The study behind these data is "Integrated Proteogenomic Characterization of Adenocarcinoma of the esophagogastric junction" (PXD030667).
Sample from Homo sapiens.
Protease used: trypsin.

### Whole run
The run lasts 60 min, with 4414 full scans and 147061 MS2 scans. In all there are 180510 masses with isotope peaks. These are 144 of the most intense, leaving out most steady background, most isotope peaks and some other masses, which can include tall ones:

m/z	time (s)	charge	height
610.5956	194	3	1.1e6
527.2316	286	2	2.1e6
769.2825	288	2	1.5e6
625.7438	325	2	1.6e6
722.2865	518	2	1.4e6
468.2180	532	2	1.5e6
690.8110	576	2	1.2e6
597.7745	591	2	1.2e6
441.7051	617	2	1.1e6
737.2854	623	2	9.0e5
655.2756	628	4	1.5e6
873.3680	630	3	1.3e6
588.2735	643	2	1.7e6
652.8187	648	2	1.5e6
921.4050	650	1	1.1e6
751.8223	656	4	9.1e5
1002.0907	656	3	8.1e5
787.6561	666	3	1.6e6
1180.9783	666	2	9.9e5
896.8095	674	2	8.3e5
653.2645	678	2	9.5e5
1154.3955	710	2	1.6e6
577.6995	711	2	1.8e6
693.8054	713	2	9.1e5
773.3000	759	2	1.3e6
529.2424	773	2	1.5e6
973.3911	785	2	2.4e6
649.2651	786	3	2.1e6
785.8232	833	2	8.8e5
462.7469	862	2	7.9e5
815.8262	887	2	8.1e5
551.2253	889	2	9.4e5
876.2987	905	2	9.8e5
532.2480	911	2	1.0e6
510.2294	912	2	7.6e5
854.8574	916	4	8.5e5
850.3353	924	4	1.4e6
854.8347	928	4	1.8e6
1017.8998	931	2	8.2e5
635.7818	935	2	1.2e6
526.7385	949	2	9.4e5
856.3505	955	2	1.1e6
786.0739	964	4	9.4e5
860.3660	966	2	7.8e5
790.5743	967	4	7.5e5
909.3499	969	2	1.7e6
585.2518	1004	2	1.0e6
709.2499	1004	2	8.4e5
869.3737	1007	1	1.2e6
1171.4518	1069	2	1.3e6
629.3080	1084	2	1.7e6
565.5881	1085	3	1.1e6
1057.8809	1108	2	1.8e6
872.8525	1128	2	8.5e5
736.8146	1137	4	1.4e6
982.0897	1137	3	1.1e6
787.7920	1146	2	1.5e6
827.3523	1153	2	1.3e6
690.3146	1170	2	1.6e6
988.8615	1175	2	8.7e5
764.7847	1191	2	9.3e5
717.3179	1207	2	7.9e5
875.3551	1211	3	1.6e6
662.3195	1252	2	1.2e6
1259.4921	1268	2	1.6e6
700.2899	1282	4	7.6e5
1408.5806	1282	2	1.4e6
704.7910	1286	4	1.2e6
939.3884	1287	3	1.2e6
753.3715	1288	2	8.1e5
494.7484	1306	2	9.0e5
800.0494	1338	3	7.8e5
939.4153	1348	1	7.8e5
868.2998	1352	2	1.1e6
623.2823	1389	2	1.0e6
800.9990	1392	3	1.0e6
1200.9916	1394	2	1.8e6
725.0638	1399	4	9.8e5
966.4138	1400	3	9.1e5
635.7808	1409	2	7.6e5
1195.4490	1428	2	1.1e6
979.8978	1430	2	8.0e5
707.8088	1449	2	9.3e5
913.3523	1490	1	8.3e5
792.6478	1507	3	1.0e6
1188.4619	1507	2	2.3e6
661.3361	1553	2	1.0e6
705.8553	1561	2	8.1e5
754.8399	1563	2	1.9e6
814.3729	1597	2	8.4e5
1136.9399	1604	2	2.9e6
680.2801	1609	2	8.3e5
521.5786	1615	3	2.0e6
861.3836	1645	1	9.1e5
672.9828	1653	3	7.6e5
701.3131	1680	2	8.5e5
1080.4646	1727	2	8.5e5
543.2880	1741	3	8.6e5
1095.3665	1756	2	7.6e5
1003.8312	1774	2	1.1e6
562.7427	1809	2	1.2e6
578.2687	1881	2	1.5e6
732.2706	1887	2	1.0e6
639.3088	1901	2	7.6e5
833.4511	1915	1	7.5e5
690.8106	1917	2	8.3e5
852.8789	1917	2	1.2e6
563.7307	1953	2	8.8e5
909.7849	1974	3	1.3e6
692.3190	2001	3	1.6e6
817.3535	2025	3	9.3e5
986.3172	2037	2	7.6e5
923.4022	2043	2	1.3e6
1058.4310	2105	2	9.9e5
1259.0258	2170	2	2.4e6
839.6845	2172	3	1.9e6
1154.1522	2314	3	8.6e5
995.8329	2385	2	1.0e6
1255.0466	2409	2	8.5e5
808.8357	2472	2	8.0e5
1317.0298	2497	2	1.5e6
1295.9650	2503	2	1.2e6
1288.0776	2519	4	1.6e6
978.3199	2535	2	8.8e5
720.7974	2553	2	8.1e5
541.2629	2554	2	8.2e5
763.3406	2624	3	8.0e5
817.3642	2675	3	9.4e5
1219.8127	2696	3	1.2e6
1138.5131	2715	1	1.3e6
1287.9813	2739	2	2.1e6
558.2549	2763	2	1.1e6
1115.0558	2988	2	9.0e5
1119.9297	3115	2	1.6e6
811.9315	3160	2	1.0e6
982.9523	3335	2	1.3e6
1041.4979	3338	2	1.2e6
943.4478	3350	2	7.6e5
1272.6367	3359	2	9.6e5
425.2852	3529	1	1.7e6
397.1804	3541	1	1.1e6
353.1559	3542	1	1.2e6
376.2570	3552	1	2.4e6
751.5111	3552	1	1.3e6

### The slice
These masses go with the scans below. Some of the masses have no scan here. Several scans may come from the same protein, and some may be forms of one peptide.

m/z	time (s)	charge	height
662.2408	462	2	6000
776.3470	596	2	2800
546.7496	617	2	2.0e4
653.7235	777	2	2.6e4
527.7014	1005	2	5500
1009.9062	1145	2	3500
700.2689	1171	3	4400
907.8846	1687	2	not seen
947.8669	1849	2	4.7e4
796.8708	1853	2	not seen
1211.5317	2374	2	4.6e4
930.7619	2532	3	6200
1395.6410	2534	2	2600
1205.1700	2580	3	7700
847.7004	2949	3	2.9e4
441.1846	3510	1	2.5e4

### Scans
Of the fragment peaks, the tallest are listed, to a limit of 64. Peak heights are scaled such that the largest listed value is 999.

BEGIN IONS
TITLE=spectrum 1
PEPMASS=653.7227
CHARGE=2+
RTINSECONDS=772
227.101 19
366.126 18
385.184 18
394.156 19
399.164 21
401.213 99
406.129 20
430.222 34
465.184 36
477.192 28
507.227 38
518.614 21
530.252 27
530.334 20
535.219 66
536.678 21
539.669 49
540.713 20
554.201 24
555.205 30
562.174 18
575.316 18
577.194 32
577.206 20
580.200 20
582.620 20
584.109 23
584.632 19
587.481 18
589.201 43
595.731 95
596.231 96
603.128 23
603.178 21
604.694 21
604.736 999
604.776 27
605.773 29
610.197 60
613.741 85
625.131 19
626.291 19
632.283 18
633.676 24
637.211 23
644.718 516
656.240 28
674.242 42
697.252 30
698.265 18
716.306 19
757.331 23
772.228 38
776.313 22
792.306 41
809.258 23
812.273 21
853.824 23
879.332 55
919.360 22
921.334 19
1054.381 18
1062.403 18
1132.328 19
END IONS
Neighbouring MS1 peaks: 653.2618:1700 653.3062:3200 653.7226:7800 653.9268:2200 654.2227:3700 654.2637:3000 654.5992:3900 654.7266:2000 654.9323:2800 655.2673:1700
What it could be:
- [-17.0265]-QSHGAAPC[+57.0215]SGGS[+79.9663]Q (0.85)
- [-17.0265]-QSHGAAPC[+57.0215]S[+79.9663]GGSQ (0.05)
Source protein: Protein S100-A7A (S100A7A, Q86SG5) (or a close relative)
Labelled peaks (best match):
- y7, 772.23
- b6, 535.22
- b7, 632.28
- b8, 792.31
- b9, 879.33
- y6-H3PO4, 577.21
- y7-H3PO4, 674.24
- y12-H2O(2+), 589.20
- b12-H3PO4, 1062.40
- a6, 507.23
- prec-H3PO4(2+), 604.74
- prec-H2O(2+), 644.72

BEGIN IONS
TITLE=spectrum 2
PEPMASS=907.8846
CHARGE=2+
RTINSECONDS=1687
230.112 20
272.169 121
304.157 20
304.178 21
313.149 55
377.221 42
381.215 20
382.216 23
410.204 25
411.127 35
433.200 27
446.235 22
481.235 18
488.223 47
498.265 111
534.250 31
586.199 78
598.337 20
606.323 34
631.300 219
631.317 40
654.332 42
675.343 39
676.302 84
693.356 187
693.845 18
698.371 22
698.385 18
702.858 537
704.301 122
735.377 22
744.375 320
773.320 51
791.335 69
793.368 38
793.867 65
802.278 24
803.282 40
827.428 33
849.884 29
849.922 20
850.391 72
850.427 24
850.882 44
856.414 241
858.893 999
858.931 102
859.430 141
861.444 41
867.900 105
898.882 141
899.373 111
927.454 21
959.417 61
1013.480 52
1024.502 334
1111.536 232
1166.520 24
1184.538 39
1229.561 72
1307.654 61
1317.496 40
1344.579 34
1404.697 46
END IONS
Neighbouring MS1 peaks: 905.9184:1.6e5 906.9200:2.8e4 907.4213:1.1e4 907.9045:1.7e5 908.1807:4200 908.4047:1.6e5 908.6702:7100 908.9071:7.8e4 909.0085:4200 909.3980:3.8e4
What it could be:
- RFS[+79.9663]DSEGEETVPEPR (0.99)
Source protein: Battenin (CLN3, Q13286)
Labelled peaks:
- y2, 272.17
- y4, 498.27
- y6, 698.39
- y7, 827.43
- y9, 1013.48
- y11, 1229.56
- y12, 1344.58
- b2, 304.18
- b4, 586.20
- b6, 802.28
- b11, 1317.50
- y4-NH3, 481.24
- b4-H3PO4, 488.22
- b6-H3PO4, 704.30
- prec-H3PO4(2+), 858.89
- prec-H2O(2+), 898.88
- prec-NH3(2+), 899.37

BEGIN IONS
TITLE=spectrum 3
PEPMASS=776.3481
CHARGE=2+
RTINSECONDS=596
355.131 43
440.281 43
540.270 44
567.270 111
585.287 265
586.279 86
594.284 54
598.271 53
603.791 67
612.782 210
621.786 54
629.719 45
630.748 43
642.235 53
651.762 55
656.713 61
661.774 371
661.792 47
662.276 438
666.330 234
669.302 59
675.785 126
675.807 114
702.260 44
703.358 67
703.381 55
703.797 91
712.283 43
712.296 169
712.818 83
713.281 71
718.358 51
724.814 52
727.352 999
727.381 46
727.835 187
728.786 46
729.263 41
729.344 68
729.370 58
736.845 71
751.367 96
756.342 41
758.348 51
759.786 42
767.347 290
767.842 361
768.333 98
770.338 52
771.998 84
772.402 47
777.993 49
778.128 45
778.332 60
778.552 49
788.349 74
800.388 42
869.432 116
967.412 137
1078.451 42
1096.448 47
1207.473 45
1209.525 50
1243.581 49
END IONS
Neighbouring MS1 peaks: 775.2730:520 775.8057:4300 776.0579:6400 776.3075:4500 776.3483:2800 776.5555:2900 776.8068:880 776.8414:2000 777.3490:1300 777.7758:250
What it could be:
- KTPEEPS[+79.9663]PKDSEK (0.75)
Source protein: GDP-fucose transporter 1 (SLC35C1, Q96A29), if the peptide is right
Labelled peaks:
- y6, 703.36
- y8, 967.41
- y9, 1096.45
- y11(2+), 661.77
- y12(2+), 712.30
- b5, 585.29
- y8-H3PO4, 869.43
- y9-H2O, 1078.45
- y10-H2O, 1207.47
- y11-H3PO4(2+), 612.78
- y12-NH3(2+), 703.80
- b5-H2O, 567.27
- b7-H3PO4, 751.37
- prec-H3PO4(2+), 727.35
- prec-H2O(2+), 767.35
- prec-NH3(2+), 767.84
- y11(2+) iso1, 662.28

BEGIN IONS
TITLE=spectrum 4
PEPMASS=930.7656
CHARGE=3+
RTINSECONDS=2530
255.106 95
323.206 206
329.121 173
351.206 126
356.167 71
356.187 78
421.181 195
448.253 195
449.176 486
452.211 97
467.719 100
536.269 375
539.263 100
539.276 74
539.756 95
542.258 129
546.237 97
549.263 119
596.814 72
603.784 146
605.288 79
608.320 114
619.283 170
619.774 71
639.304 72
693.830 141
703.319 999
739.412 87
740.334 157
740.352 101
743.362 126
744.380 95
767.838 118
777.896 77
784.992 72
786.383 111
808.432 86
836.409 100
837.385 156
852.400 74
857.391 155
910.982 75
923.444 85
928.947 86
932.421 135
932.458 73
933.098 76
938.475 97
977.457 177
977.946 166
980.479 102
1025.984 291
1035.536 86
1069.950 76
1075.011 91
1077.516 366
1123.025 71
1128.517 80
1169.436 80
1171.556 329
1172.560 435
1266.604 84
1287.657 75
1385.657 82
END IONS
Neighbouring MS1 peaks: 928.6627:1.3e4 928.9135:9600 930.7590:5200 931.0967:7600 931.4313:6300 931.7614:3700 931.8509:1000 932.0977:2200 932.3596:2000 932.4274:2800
What it could be:
- AS[+79.9663]PLPPPPPPPGAEPAC[+57.0215]PGSSAAAPEYK (0.90)
Source protein: Putative RNA-binding protein 15B (RBM15B, Q8NDT2)
Labelled peaks:
- y4, 536.27
- y8, 836.41
- y9, 923.44
- y10, 980.48
- y11, 1077.52
- y11(2+), 539.26
- y12(2+), 619.28
- y14(2+), 703.32
- y15(2+), 767.84
- y20(2+), 977.46
- y21(2+), 1025.98
- y23(2+), 1123.03
- y24(2+), 1171.56
- b4, 449.18
- b5, 546.24
- b7, 740.33
- b8, 837.39
- b14, 1385.66
- b4-H3PO4, 351.21
- b5-H3PO4, 448.25
- b8-H3PO4, 739.41
- b14-H3PO4, 1287.66
- a4, 421.18
- int. PPGAE, 452.21
- int. PPPGAE, 549.26

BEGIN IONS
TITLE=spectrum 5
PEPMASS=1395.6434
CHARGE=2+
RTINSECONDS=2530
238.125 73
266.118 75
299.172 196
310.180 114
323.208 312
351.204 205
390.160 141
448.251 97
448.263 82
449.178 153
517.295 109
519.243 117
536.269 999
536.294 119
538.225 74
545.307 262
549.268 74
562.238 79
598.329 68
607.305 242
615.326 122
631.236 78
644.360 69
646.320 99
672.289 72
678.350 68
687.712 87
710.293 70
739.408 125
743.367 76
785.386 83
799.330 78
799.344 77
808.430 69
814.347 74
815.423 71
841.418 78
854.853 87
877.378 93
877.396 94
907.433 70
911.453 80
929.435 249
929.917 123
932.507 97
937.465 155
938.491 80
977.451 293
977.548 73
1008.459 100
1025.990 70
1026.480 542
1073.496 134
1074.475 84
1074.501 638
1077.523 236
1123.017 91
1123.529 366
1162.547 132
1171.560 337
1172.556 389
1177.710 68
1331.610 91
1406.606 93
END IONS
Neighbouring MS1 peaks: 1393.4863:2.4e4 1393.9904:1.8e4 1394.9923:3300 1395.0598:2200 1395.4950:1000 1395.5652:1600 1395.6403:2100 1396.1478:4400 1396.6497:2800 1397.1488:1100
Same neutral mass as scan 4, in a different charge state and at about the same time. The peaks in common include scan 4's b4, y4, y11, y20(2+), y21(2+), y23(2+) and y24(2+).
What it could be:
- AS[+79.9663]PLPPPPPPPGAEPAC[+57.0215]PGSSAAAPEYK (0.90)
Source protein: Putative RNA-binding protein 15B (RBM15B, Q8NDT2)
Labelled peaks:
- y2, 310.18
- y4, 536.27
- y5, 607.31
- y6, 678.35
- y11, 1077.52
- y20(2+), 977.45
- y21(2+), 1025.99
- y22(2+), 1074.50
- y23(2+), 1123.02
- y24(2+), 1171.56
- b4, 449.18
- y4-NH3, 519.24
- y24-H2O(2+), 1162.55
- b4-H3PO4, 351.20
- b5-H3PO4, 448.25
- b6-H3PO4, 545.31
- b8-H3PO4, 739.41
- int. PPPGAE, 549.27

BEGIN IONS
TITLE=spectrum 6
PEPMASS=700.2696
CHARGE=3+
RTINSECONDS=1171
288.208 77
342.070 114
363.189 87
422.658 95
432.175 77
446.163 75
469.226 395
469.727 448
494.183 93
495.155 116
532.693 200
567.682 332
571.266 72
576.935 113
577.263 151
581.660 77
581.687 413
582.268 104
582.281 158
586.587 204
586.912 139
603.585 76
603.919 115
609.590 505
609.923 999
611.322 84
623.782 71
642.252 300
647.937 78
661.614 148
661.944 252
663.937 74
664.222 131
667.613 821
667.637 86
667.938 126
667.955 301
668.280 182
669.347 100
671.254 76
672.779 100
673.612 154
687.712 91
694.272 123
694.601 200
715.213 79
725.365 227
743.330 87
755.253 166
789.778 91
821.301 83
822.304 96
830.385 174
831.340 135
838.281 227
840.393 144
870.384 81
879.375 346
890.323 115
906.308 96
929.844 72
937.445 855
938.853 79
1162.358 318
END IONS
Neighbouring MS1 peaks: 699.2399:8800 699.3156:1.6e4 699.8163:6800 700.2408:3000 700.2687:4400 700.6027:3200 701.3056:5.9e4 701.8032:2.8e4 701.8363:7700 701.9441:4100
What it could be:
- SSS[+79.9663]PC[+57.0215]RT[+79.9663]PEPDNDAHLR (0.60)
- S[+79.9663]SSPC[+57.0215]RT[+79.9663]PEPDNDAHLR (0.20)
- SS[+79.9663]SPC[+57.0215]RT[+79.9663]PEPDNDAHLR (0.15)
Source protein: Ubiquitin carboxyl-terminal hydrolase 20 (USP20, Q9Y2K6)
Labelled peaks (best match):
- y2, 288.21
- y5, 611.32
- y6, 725.37
- y6(2+), 363.19
- y7, 840.39
- y8, 937.45
- y8(2+), 469.23
- y10(2+), 582.28
- y11(2+), 672.78
- y14(2+), 879.38
- y14(3+), 586.59
- y15(3+), 642.25
- b3, 342.07
- b6, 755.25
- b9, 1162.36
- b9(2+), 581.69
- b11(2+), 687.71
- b15(2+), 906.31
- y11-H3PO4(2+), 623.78
- y14-H3PO4(2+), 830.39
- b7-H3PO4, 838.28
- b9-H3PO4(2+), 532.69
- prec-H3PO4(3+), 667.61
- prec-H2O(3+), 694.27
- prec-NH3(3+), 694.60
- int. PC[+57.0215]RT[+79.9663]PE, 821.30
- y8(2+) iso1, 469.73

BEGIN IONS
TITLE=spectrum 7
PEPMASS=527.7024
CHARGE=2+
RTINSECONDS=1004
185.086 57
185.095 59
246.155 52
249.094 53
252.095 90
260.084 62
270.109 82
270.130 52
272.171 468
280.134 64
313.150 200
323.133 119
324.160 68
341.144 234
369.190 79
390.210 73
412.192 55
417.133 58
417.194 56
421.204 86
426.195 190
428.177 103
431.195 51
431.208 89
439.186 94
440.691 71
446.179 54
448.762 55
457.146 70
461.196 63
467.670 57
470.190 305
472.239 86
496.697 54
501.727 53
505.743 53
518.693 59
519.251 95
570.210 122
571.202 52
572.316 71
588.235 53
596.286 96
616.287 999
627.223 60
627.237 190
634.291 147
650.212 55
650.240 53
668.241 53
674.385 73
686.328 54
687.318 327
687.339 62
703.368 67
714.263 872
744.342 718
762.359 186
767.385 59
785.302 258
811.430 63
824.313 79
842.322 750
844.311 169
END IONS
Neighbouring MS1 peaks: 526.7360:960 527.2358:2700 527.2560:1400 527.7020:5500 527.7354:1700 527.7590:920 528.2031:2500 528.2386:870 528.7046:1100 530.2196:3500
What it could be:
- DPGASGMS[+79.9663]PR (0.99)
Source protein: Putative RNA-binding protein 15B (RBM15B, Q8NDT2)
Labelled peaks:
- y2, 272.17
- y4, 570.21
- y5, 627.24
- y6, 714.26
- y7, 785.30
- y8, 842.32
- y9(2+), 470.19
- b3, 270.11
- b4, 341.14
- b5, 428.18
- y6-H3PO4, 616.29
- y7-H3PO4, 687.32
- y8-H3PO4, 744.34
- y8-H2O, 824.31
- y9-H3PO4(2+), 421.20
- b3-H2O, 252.10
- b4-H2O, 323.13
- a2, 185.10
- a4, 313.15

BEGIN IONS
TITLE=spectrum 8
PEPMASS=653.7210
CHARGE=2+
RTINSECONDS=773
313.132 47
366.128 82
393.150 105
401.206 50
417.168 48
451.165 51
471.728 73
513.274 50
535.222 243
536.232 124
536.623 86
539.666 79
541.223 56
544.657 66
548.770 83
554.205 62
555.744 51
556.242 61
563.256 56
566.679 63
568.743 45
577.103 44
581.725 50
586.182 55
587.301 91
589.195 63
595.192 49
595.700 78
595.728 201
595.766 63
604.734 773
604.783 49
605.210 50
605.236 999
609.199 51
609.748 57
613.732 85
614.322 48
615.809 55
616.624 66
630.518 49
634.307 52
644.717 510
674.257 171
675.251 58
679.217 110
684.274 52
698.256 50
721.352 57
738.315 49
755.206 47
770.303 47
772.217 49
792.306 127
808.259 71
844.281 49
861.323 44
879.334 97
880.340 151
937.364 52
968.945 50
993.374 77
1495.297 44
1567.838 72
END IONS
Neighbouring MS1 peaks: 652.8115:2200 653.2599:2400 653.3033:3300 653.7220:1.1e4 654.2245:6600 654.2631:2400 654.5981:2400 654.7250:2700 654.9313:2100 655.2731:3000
The same precursor as scan 1 and at about the same time. Shared peaks include that scan's b6, b8, b9 and y7.
What it could be:
- [-17.0265]-QSHGAAPC[+57.0215]SGGS[+79.9663]Q (0.90)
Source protein: Protein S100-A7A (S100A7A, Q86SG5) (or a close relative)
Labelled peaks:
- y7, 772.22
- b4, 393.15
- b6, 535.22
- b8, 792.31
- b9, 879.33
- b11, 993.37
- y5-H3PO4, 417.17
- y7-H3PO4, 674.26
- y7-NH3, 755.21
- y12-H2O(2+), 589.20
- b9-H2O, 861.32
- prec-H3PO4(2+), 604.73
- prec-H2O(2+), 644.72
- prec-H3PO4(2+) iso1, 605.24

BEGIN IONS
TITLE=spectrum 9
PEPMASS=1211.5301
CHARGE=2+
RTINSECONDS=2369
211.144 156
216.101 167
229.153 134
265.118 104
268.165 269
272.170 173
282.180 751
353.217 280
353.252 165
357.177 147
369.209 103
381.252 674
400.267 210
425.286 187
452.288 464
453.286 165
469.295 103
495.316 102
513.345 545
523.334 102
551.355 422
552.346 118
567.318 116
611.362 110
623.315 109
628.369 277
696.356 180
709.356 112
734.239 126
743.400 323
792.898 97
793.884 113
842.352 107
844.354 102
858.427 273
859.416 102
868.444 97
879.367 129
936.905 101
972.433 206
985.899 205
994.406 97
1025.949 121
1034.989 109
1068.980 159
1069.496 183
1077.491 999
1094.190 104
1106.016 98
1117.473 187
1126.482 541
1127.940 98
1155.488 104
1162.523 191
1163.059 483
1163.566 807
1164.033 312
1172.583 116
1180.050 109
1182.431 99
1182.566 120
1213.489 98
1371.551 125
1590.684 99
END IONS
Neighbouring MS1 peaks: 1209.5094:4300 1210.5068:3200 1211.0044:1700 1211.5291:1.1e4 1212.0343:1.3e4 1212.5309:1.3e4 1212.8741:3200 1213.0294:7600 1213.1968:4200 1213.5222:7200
What it could be:
- AVPIAVADEGESES[+79.9663]EDDDLKPR (0.65)
- AVPIAVADEGES[+79.9663]ESEDDDLKPR (0.35)
Source protein: Ubiquitin carboxyl-terminal hydrolase 20 (USP20, Q9Y2K6)
Labelled peaks (best match):
- y2, 272.17
- y3, 400.27
- y4, 513.35
- y5, 628.37
- y6, 743.40
- y7, 858.43
- y17(2+), 985.90
- y20(2+), 1126.48
- b3, 268.17
- b4, 381.25
- b5, 452.29
- b6, 551.36
- y5-NH3, 611.36
- y17-H3PO4(2+), 936.91
- y18-H3PO4(2+), 972.43
- y20-H3PO4(2+), 1077.49
- y20-H2O(2+), 1117.47
- a4, 353.25
- int. PI, 211.14
- int. PIA, 282.18
- int. AVAD, 357.18

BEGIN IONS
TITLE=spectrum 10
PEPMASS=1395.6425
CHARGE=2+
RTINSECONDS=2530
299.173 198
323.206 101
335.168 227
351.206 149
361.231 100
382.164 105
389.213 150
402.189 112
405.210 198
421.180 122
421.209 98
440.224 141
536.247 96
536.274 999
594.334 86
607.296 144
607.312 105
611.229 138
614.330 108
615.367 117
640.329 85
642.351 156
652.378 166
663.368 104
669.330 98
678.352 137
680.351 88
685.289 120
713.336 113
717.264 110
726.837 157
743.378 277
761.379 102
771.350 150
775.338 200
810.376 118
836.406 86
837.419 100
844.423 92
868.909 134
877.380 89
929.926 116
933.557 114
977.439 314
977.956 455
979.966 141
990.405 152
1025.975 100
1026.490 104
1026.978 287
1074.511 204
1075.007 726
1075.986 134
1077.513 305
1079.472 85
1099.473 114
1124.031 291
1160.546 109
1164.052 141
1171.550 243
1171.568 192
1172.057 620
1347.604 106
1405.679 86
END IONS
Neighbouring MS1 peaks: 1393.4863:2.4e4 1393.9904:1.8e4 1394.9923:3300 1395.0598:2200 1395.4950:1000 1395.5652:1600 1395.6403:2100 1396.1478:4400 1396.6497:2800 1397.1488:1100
Same precursor as scan 5 and at about the same time. The peaks in common include that scan's y4, y5, y6, y11, y20(2+), y21(2+), y22(2+) and y24(2+).
What it could be:
- AS[+79.9663]PLPPPPPPPGAEPAC[+57.0215]PGSSAAAPEYK (0.90)
Source protein: Putative RNA-binding protein 15B (RBM15B, Q8NDT2)
Labelled peaks:
- y4, 536.27
- y5, 607.31
- y6, 678.35
- y8, 836.41
- y11, 1077.51
- y20(2+), 977.44
- y21(2+), 1025.98
- y22(2+), 1074.51
- y24(2+), 1171.57
- y3-H2O, 421.21
- b4-H3PO4, 351.21
- b7-H3PO4, 642.35

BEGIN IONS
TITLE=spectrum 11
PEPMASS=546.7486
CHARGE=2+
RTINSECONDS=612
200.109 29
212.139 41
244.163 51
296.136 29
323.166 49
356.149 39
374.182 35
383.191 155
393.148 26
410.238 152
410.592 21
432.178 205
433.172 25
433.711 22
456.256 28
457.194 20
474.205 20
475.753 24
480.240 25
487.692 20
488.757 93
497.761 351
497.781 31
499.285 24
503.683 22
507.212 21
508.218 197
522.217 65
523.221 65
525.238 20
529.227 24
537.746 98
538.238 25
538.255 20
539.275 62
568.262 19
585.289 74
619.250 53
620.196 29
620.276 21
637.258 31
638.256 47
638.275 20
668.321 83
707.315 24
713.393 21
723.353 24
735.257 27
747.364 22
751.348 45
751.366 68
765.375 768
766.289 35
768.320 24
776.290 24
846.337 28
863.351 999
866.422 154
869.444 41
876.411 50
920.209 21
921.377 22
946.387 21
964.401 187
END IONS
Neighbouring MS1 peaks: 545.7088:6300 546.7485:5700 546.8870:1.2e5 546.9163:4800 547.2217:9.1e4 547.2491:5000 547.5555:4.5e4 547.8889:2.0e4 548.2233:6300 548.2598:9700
What it could be:
- KTPEEPS[+79.9663]PK (0.99)
Source protein: GDP-fucose transporter 1 (SLC35C1, Q96A29)
Labelled peaks:
- y2, 244.16
- y4, 508.22
- y5, 637.26
- y6, 766.29
- y7, 863.35
- y7(2+), 432.18
- y8, 964.40
- b5, 585.29
- b8, 946.39
- y3-H2O, 393.15
- y4-H3PO4, 410.24
- y5-H3PO4, 539.28
- y5-H2O, 619.25
- y6-H3PO4, 668.32
- y7-H3PO4, 765.38
- y7-NH3, 846.34
- y7-H3PO4(2+), 383.19
- y8-H3PO4, 866.42
- y8-H3PO4(2+), 433.71
- b2-H2O, 212.14
- b5-NH3, 568.26
- b7-H3PO4, 751.37
- prec-H3PO4(2+), 497.76
- prec-H2O(2+), 537.75
- prec-NH3(2+), 538.24
- int. TPEE, 457.19
- int. PEEPS[+79.9663], 620.20

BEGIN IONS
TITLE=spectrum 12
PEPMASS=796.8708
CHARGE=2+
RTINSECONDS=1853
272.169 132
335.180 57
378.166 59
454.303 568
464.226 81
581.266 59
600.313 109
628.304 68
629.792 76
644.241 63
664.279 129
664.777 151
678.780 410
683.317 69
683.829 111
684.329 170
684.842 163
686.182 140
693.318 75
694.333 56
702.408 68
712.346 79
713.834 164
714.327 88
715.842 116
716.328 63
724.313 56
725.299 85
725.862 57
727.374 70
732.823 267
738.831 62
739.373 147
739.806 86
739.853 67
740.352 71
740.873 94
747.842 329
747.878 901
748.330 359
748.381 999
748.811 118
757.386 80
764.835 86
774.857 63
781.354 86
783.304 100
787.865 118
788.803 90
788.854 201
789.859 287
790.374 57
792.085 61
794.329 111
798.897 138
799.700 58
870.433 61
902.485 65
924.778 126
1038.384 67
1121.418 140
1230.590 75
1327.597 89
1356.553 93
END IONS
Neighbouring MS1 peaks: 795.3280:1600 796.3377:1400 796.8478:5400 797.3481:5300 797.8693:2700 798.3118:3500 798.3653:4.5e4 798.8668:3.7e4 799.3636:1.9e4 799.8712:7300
What it could be:
- KHS[+79.9663]EEAEFTPPLK (0.99)
Source protein: DNA-directed RNA polymerase I subunit RPA43 (POLR1F, Q3B726)
Labelled peaks:
- y4, 454.30
- y6, 702.41
- y8, 902.49
- y11, 1327.60
- y12(2+), 732.82
- b8, 1038.38
- y12-H3PO4(2+), 683.83
- y12-NH3(2+), 724.31
- b3-H3PO4, 335.18
- b4-H3PO4, 464.23
- b9-H2O, 1121.42
- prec-H3PO4(2+), 747.88
- prec-H2O(2+), 787.87
- int. EFT, 378.17
- y12-H3PO4(2+) iso1, 684.33
- prec-H3PO4(2+) iso1, 748.38

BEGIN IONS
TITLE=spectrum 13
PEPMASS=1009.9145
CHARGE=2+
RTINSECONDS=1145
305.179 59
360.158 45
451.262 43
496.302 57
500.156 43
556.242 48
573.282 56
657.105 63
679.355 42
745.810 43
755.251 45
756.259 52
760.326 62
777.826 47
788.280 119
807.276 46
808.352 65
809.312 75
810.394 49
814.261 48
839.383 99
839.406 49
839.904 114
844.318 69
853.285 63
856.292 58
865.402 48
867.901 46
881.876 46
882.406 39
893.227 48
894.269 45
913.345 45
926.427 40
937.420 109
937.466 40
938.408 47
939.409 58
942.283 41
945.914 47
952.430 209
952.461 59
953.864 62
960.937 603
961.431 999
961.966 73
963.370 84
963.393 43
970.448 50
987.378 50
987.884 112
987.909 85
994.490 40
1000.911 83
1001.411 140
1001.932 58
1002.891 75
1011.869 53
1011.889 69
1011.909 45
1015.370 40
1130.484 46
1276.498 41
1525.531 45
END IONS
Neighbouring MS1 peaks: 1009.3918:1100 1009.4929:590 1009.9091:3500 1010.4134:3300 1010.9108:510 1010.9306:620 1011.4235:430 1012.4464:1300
What it could be:
- S[+79.9663]SSPC[+57.0215]RTPEPDNDAHLR (0.60)
- SSS[+79.9663]PC[+57.0215]RTPEPDNDAHLR (0.20)
- SS[+79.9663]SPC[+57.0215]RTPEPDNDAHLR (0.05)
Source protein: Ubiquitin carboxyl-terminal hydrolase 20 (USP20, Q9Y2K6)
Labelled peaks (best match):
- y4, 496.30
- y8, 937.47
- y14(2+), 839.38
- y16(2+), 926.43
- b6, 755.25
- b7, 856.29
- prec-H3PO4(2+), 960.94
- prec-H2O(2+), 1000.91
- prec-NH3(2+), 1001.41
- prec-H3PO4(2+) iso1, 961.43

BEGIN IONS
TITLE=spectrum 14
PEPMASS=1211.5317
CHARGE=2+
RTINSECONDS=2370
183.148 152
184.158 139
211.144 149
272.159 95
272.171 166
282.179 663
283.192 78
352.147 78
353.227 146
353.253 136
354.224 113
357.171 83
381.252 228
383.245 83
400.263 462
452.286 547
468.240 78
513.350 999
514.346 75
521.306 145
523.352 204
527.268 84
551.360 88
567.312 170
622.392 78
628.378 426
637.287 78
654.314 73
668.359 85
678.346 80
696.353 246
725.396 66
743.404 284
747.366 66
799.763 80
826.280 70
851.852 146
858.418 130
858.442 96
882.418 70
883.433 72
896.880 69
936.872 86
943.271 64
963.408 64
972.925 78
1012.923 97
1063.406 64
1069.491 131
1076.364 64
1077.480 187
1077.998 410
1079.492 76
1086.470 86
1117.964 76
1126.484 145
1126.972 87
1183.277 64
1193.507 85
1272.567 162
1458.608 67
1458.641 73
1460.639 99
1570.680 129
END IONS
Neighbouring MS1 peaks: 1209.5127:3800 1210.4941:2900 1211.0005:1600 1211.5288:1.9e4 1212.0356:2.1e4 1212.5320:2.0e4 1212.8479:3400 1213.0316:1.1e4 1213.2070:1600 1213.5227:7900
What it could be:
- AVPIAVADEGESES[+79.9663]EDDDLKPR (0.75)
- AVPIAVADEGES[+79.9663]ESEDDDLKPR (0.20)
Source protein: Ubiquitin carboxyl-terminal hydrolase 20 (USP20, Q9Y2K6)
Labelled peaks (best match):
- y2, 272.17
- y3, 400.26
- y4, 513.35
- y5, 628.38
- y6, 743.40
- y7, 858.44
- y20(2+), 1126.48
- b4, 381.25
- b5, 452.29
- b6, 551.36
- b7, 622.39
- y3-NH3, 383.25
- y6-H2O, 725.40
- y11-H3PO4, 1272.57
- y13-H3PO4, 1458.64
- y15-H3PO4(2+), 851.85
- y20-NH3(2+), 1117.96
- a4, 353.25
- int. PI-CO, 183.15
- int. PI, 211.14
- int. PIA, 282.18
- int. PIAVAD, 567.31

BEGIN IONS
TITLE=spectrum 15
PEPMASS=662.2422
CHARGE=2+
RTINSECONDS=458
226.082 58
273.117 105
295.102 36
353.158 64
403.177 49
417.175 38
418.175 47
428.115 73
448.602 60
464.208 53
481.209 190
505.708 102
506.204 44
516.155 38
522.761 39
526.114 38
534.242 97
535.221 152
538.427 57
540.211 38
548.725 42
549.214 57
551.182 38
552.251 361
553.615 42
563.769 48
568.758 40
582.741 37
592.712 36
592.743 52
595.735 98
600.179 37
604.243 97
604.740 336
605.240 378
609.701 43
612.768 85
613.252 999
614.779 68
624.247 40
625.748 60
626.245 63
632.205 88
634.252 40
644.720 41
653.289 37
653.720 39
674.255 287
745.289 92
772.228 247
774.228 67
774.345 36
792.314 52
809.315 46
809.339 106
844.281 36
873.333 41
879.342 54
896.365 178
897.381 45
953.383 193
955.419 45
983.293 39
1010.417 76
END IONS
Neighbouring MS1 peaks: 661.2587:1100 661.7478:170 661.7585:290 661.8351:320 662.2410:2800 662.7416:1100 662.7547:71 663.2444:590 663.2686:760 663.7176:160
Against scan 1, the neutral mass is about 17.04 Da heavier. The peaks in common include scan 1's y7. Moved by the same mass: scan 1's b6 to 552.25, b8 to 809.34, b9 to 896.37.
What it could be:
- QSHGAAPC[+57.0215]SGGS[+79.9663]Q (0.99)
Source protein: Protein S100-A7A (S100A7A, Q86SG5) (or a close relative)
Labelled peaks:
- y4, 428.12
- y7, 772.23
- b3, 353.16
- b5, 481.21
- b6, 552.25
- b8, 809.34
- b9, 896.37
- b10, 953.38
- b11, 1010.42
- b11(2+), 505.71
- y3-H3PO4, 273.12
- y5-H3PO4, 417.18
- y7-H3PO4, 674.26
- y8-H3PO4, 745.29
- b6-H2O, 534.24
- b6-NH3, 535.22
- b8-NH3, 792.31
- b9-NH3, 879.34
- b12-H3PO4(2+), 540.21
- prec-H3PO4(2+), 613.25
- prec-NH3(2+), 653.72

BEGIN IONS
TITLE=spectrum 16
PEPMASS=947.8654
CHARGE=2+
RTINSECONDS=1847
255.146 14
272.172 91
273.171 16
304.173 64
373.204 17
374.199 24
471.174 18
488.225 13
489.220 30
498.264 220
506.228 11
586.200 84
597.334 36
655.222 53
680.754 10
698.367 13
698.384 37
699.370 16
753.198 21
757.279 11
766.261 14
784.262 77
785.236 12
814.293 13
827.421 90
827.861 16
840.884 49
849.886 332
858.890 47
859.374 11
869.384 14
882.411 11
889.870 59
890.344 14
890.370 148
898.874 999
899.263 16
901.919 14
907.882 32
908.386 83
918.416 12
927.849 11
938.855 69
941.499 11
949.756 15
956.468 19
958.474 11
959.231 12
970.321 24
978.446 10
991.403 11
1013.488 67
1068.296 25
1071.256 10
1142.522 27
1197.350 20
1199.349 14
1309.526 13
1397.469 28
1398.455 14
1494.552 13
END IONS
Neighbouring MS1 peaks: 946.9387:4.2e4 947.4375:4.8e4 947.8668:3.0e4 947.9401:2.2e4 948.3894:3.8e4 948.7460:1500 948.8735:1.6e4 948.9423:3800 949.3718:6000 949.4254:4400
Against scan 2, the neutral mass is about 79.96 Da heavier. Shared peaks include scan 2's b2, b4, y2, y4, y6, y7 and y9. Shifted by that mass: scan 2's b11 to 1397.47, y11 to 1309.53.
What it could be:
- RFS[+79.9663]DS[+79.9663]EGEETVPEPR (0.99)
Source protein: Battenin (CLN3, Q13286)
Labelled peaks:
- y2, 272.17
- y4, 498.26
- y5, 597.33
- y6, 698.38
- y7, 827.42
- y8, 956.47
- y9, 1013.49
- y10, 1142.52
- y11, 1309.53
- b2, 304.17
- b3, 471.17
- b4, 586.20
- b5, 753.20
- b8, 1068.30
- b9, 1197.35
- b11, 1397.47
- y2-NH3, 255.15
- b3-H3PO4, 373.20
- b4-H3PO4, 488.23
- b5-H3PO4, 655.22
- b6-H3PO4, 784.26
- b8-H3PO4, 970.32
- prec-H3PO4(2+), 898.87
- prec-H2O(2+), 938.86

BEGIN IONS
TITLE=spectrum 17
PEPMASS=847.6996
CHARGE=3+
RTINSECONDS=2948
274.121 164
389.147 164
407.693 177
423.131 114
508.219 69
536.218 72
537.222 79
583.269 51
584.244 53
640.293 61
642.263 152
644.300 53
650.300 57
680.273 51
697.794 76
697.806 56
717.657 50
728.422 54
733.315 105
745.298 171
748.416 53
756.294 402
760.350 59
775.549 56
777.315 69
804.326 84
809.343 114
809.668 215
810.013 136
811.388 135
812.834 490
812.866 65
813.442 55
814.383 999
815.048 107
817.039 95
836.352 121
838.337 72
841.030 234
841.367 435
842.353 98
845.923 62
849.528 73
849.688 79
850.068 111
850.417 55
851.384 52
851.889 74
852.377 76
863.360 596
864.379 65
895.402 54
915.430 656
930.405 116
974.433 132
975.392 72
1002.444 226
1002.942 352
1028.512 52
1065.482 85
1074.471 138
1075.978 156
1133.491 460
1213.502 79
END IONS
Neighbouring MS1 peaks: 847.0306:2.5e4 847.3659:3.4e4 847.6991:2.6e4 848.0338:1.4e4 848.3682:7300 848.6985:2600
What it could be:
- LC[+57.0215]DFGFARAMS[+79.9663]TNT[+79.9663]M[+15.9949]VLTSIK isolated at M+2 (0.15)
- LC[+57.0215]DFGFARAMS[+79.9663]TNTM[+15.9949]VLTS[+79.9663]IK isolated at M+2 (0.05)
- LC[+57.0215]DFGFARAMS[+79.9663]T[+79.9663]NTM[+15.9949]VLTSIK isolated at M+2 (0.05)
- LC[+57.0215]DFGFARAMS[+79.9663]TNTM[+15.9949]VLT[+79.9663]SIK isolated at M+2 (0.05)
Source protein: Serine/threonine-protein kinase 36 (STK36, Q9NRP7), if the peptide is right
Labelled peaks (best match):
- y17(2+), 1002.44
- y18(2+), 1075.98
- y18(3+), 717.66
- y19(2+), 1133.49
- y20(2+), 1213.50
- y20(3+), 809.34
- b2, 274.12
- b3, 389.15
- b4, 536.22
- prec-H3PO4(3+), 814.38
- prec-H2O(3+), 841.03
- prec-NH3(3+), 841.37
- int. C[+57.0215]DF, 423.13
- b4 iso1, 537.22
- y17(2+) iso1, 1002.94

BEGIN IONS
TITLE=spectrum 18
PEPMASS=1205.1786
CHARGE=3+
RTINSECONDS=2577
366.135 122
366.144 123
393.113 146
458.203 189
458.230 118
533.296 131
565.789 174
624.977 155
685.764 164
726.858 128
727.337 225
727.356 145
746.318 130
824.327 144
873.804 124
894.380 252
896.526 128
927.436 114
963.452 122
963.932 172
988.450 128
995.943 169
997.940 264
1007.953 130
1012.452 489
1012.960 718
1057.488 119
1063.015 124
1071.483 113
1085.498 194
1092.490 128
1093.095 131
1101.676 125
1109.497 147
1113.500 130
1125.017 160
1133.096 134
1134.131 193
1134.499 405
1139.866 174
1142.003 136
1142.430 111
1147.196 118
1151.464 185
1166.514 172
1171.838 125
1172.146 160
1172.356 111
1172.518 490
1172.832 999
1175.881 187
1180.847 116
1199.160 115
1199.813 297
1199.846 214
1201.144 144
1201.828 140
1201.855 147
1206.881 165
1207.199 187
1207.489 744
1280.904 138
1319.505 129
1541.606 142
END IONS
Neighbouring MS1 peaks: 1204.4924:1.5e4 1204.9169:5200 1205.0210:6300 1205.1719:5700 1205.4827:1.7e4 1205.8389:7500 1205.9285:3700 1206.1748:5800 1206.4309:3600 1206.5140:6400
What it could be:
- TPQMHGTEMANS[+79.9663]PQPPPLS[+79.9663]PHPC[+57.0215]DVVDEGVTK (0.20)
- T[+79.9663]PQMHGTEMANSPQPPPLS[+79.9663]PHPC[+57.0215]DVVDEGVTK (0.20)
Source protein: Mediator of RNA polymerase II transcription subunit 13 (MED13, Q9UHV7), if the peptide is right
Labelled peaks (best match):
- y5, 533.30
- y17(2+), 963.93
- y18(2+), 1012.45
- y20(2+), 1125.02
- b4, 458.20
- b18(2+), 997.94
- prec-H3PO4(3+), 1172.52
- prec-H2O(3+), 1199.16
- y18(2+) iso1, 1012.96

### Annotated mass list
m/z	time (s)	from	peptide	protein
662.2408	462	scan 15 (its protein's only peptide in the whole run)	QSHGAAPC[+57.0215]SGGS[+79.9663]Q	S100A7A (or a close relative) (rests on one peptide)
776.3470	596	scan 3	KTPEEPS[+79.9663]PKDSEK (uncertain)	SLC35C1, if the peptide is right
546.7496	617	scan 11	KTPEEPS[+79.9663]PK	SLC35C1
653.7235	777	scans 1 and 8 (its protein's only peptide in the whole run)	[-17.0265]-QSHGAAPC[+57.0215]SGGS[+79.9663]Q	S100A7A (or a close relative) (rests on one peptide)
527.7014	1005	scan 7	DPGASGMS[+79.9663]PR	RBM15B
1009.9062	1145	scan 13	S[+79.9663]SSPC[+57.0215]RTPEPDNDAHLR (site uncertain)	USP20
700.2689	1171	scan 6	SSS[+79.9663]PC[+57.0215]RT[+79.9663]PEPDNDAHLR (site uncertain)	USP20
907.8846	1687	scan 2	RFS[+79.9663]DSEGEETVPEPR	CLN3
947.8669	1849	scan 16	RFS[+79.9663]DS[+79.9663]EGEETVPEPR	CLN3
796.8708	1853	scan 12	KHS[+79.9663]EEAEFTPPLK	POLR1F
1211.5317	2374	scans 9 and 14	AVPIAVADEGESES[+79.9663]EDDDLKPR (site uncertain)	USP20
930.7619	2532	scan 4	AS[+79.9663]PLPPPPPPPGAEPAC[+57.0215]PGSSAAAPEYK	RBM15B
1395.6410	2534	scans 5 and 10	AS[+79.9663]PLPPPPPPPGAEPAC[+57.0215]PGSSAAAPEYK	RBM15B
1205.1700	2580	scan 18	TPQMHGTEMANS[+79.9663]PQPPPLS[+79.9663]PHPC[+57.0215]DVVDEGVTK (only a guess)	MED13, if the peptide is right
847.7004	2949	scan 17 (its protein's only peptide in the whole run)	LC[+57.0215]DFGFARAMS[+79.9663]TNT[+79.9663]M[+15.9949]VLTSIK isolated at M+2 (only a guess)	STK36, if the peptide is right (rests on one peptide)
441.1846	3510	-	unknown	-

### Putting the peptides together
- Scans 4, 5, 7 and 10: 2 peptides of Putative RNA-binding protein 15B (RBM15B, Q8NDT2). These scans cover residues 102-139 of its 890 residues.
- Scans 6, 9, 13 and 14: 2 peptides of Ubiquitin carboxyl-terminal hydrolase 20 (USP20, Q9Y2K6). These scans cover residues 121-142 and 371-387 of its 914 residues.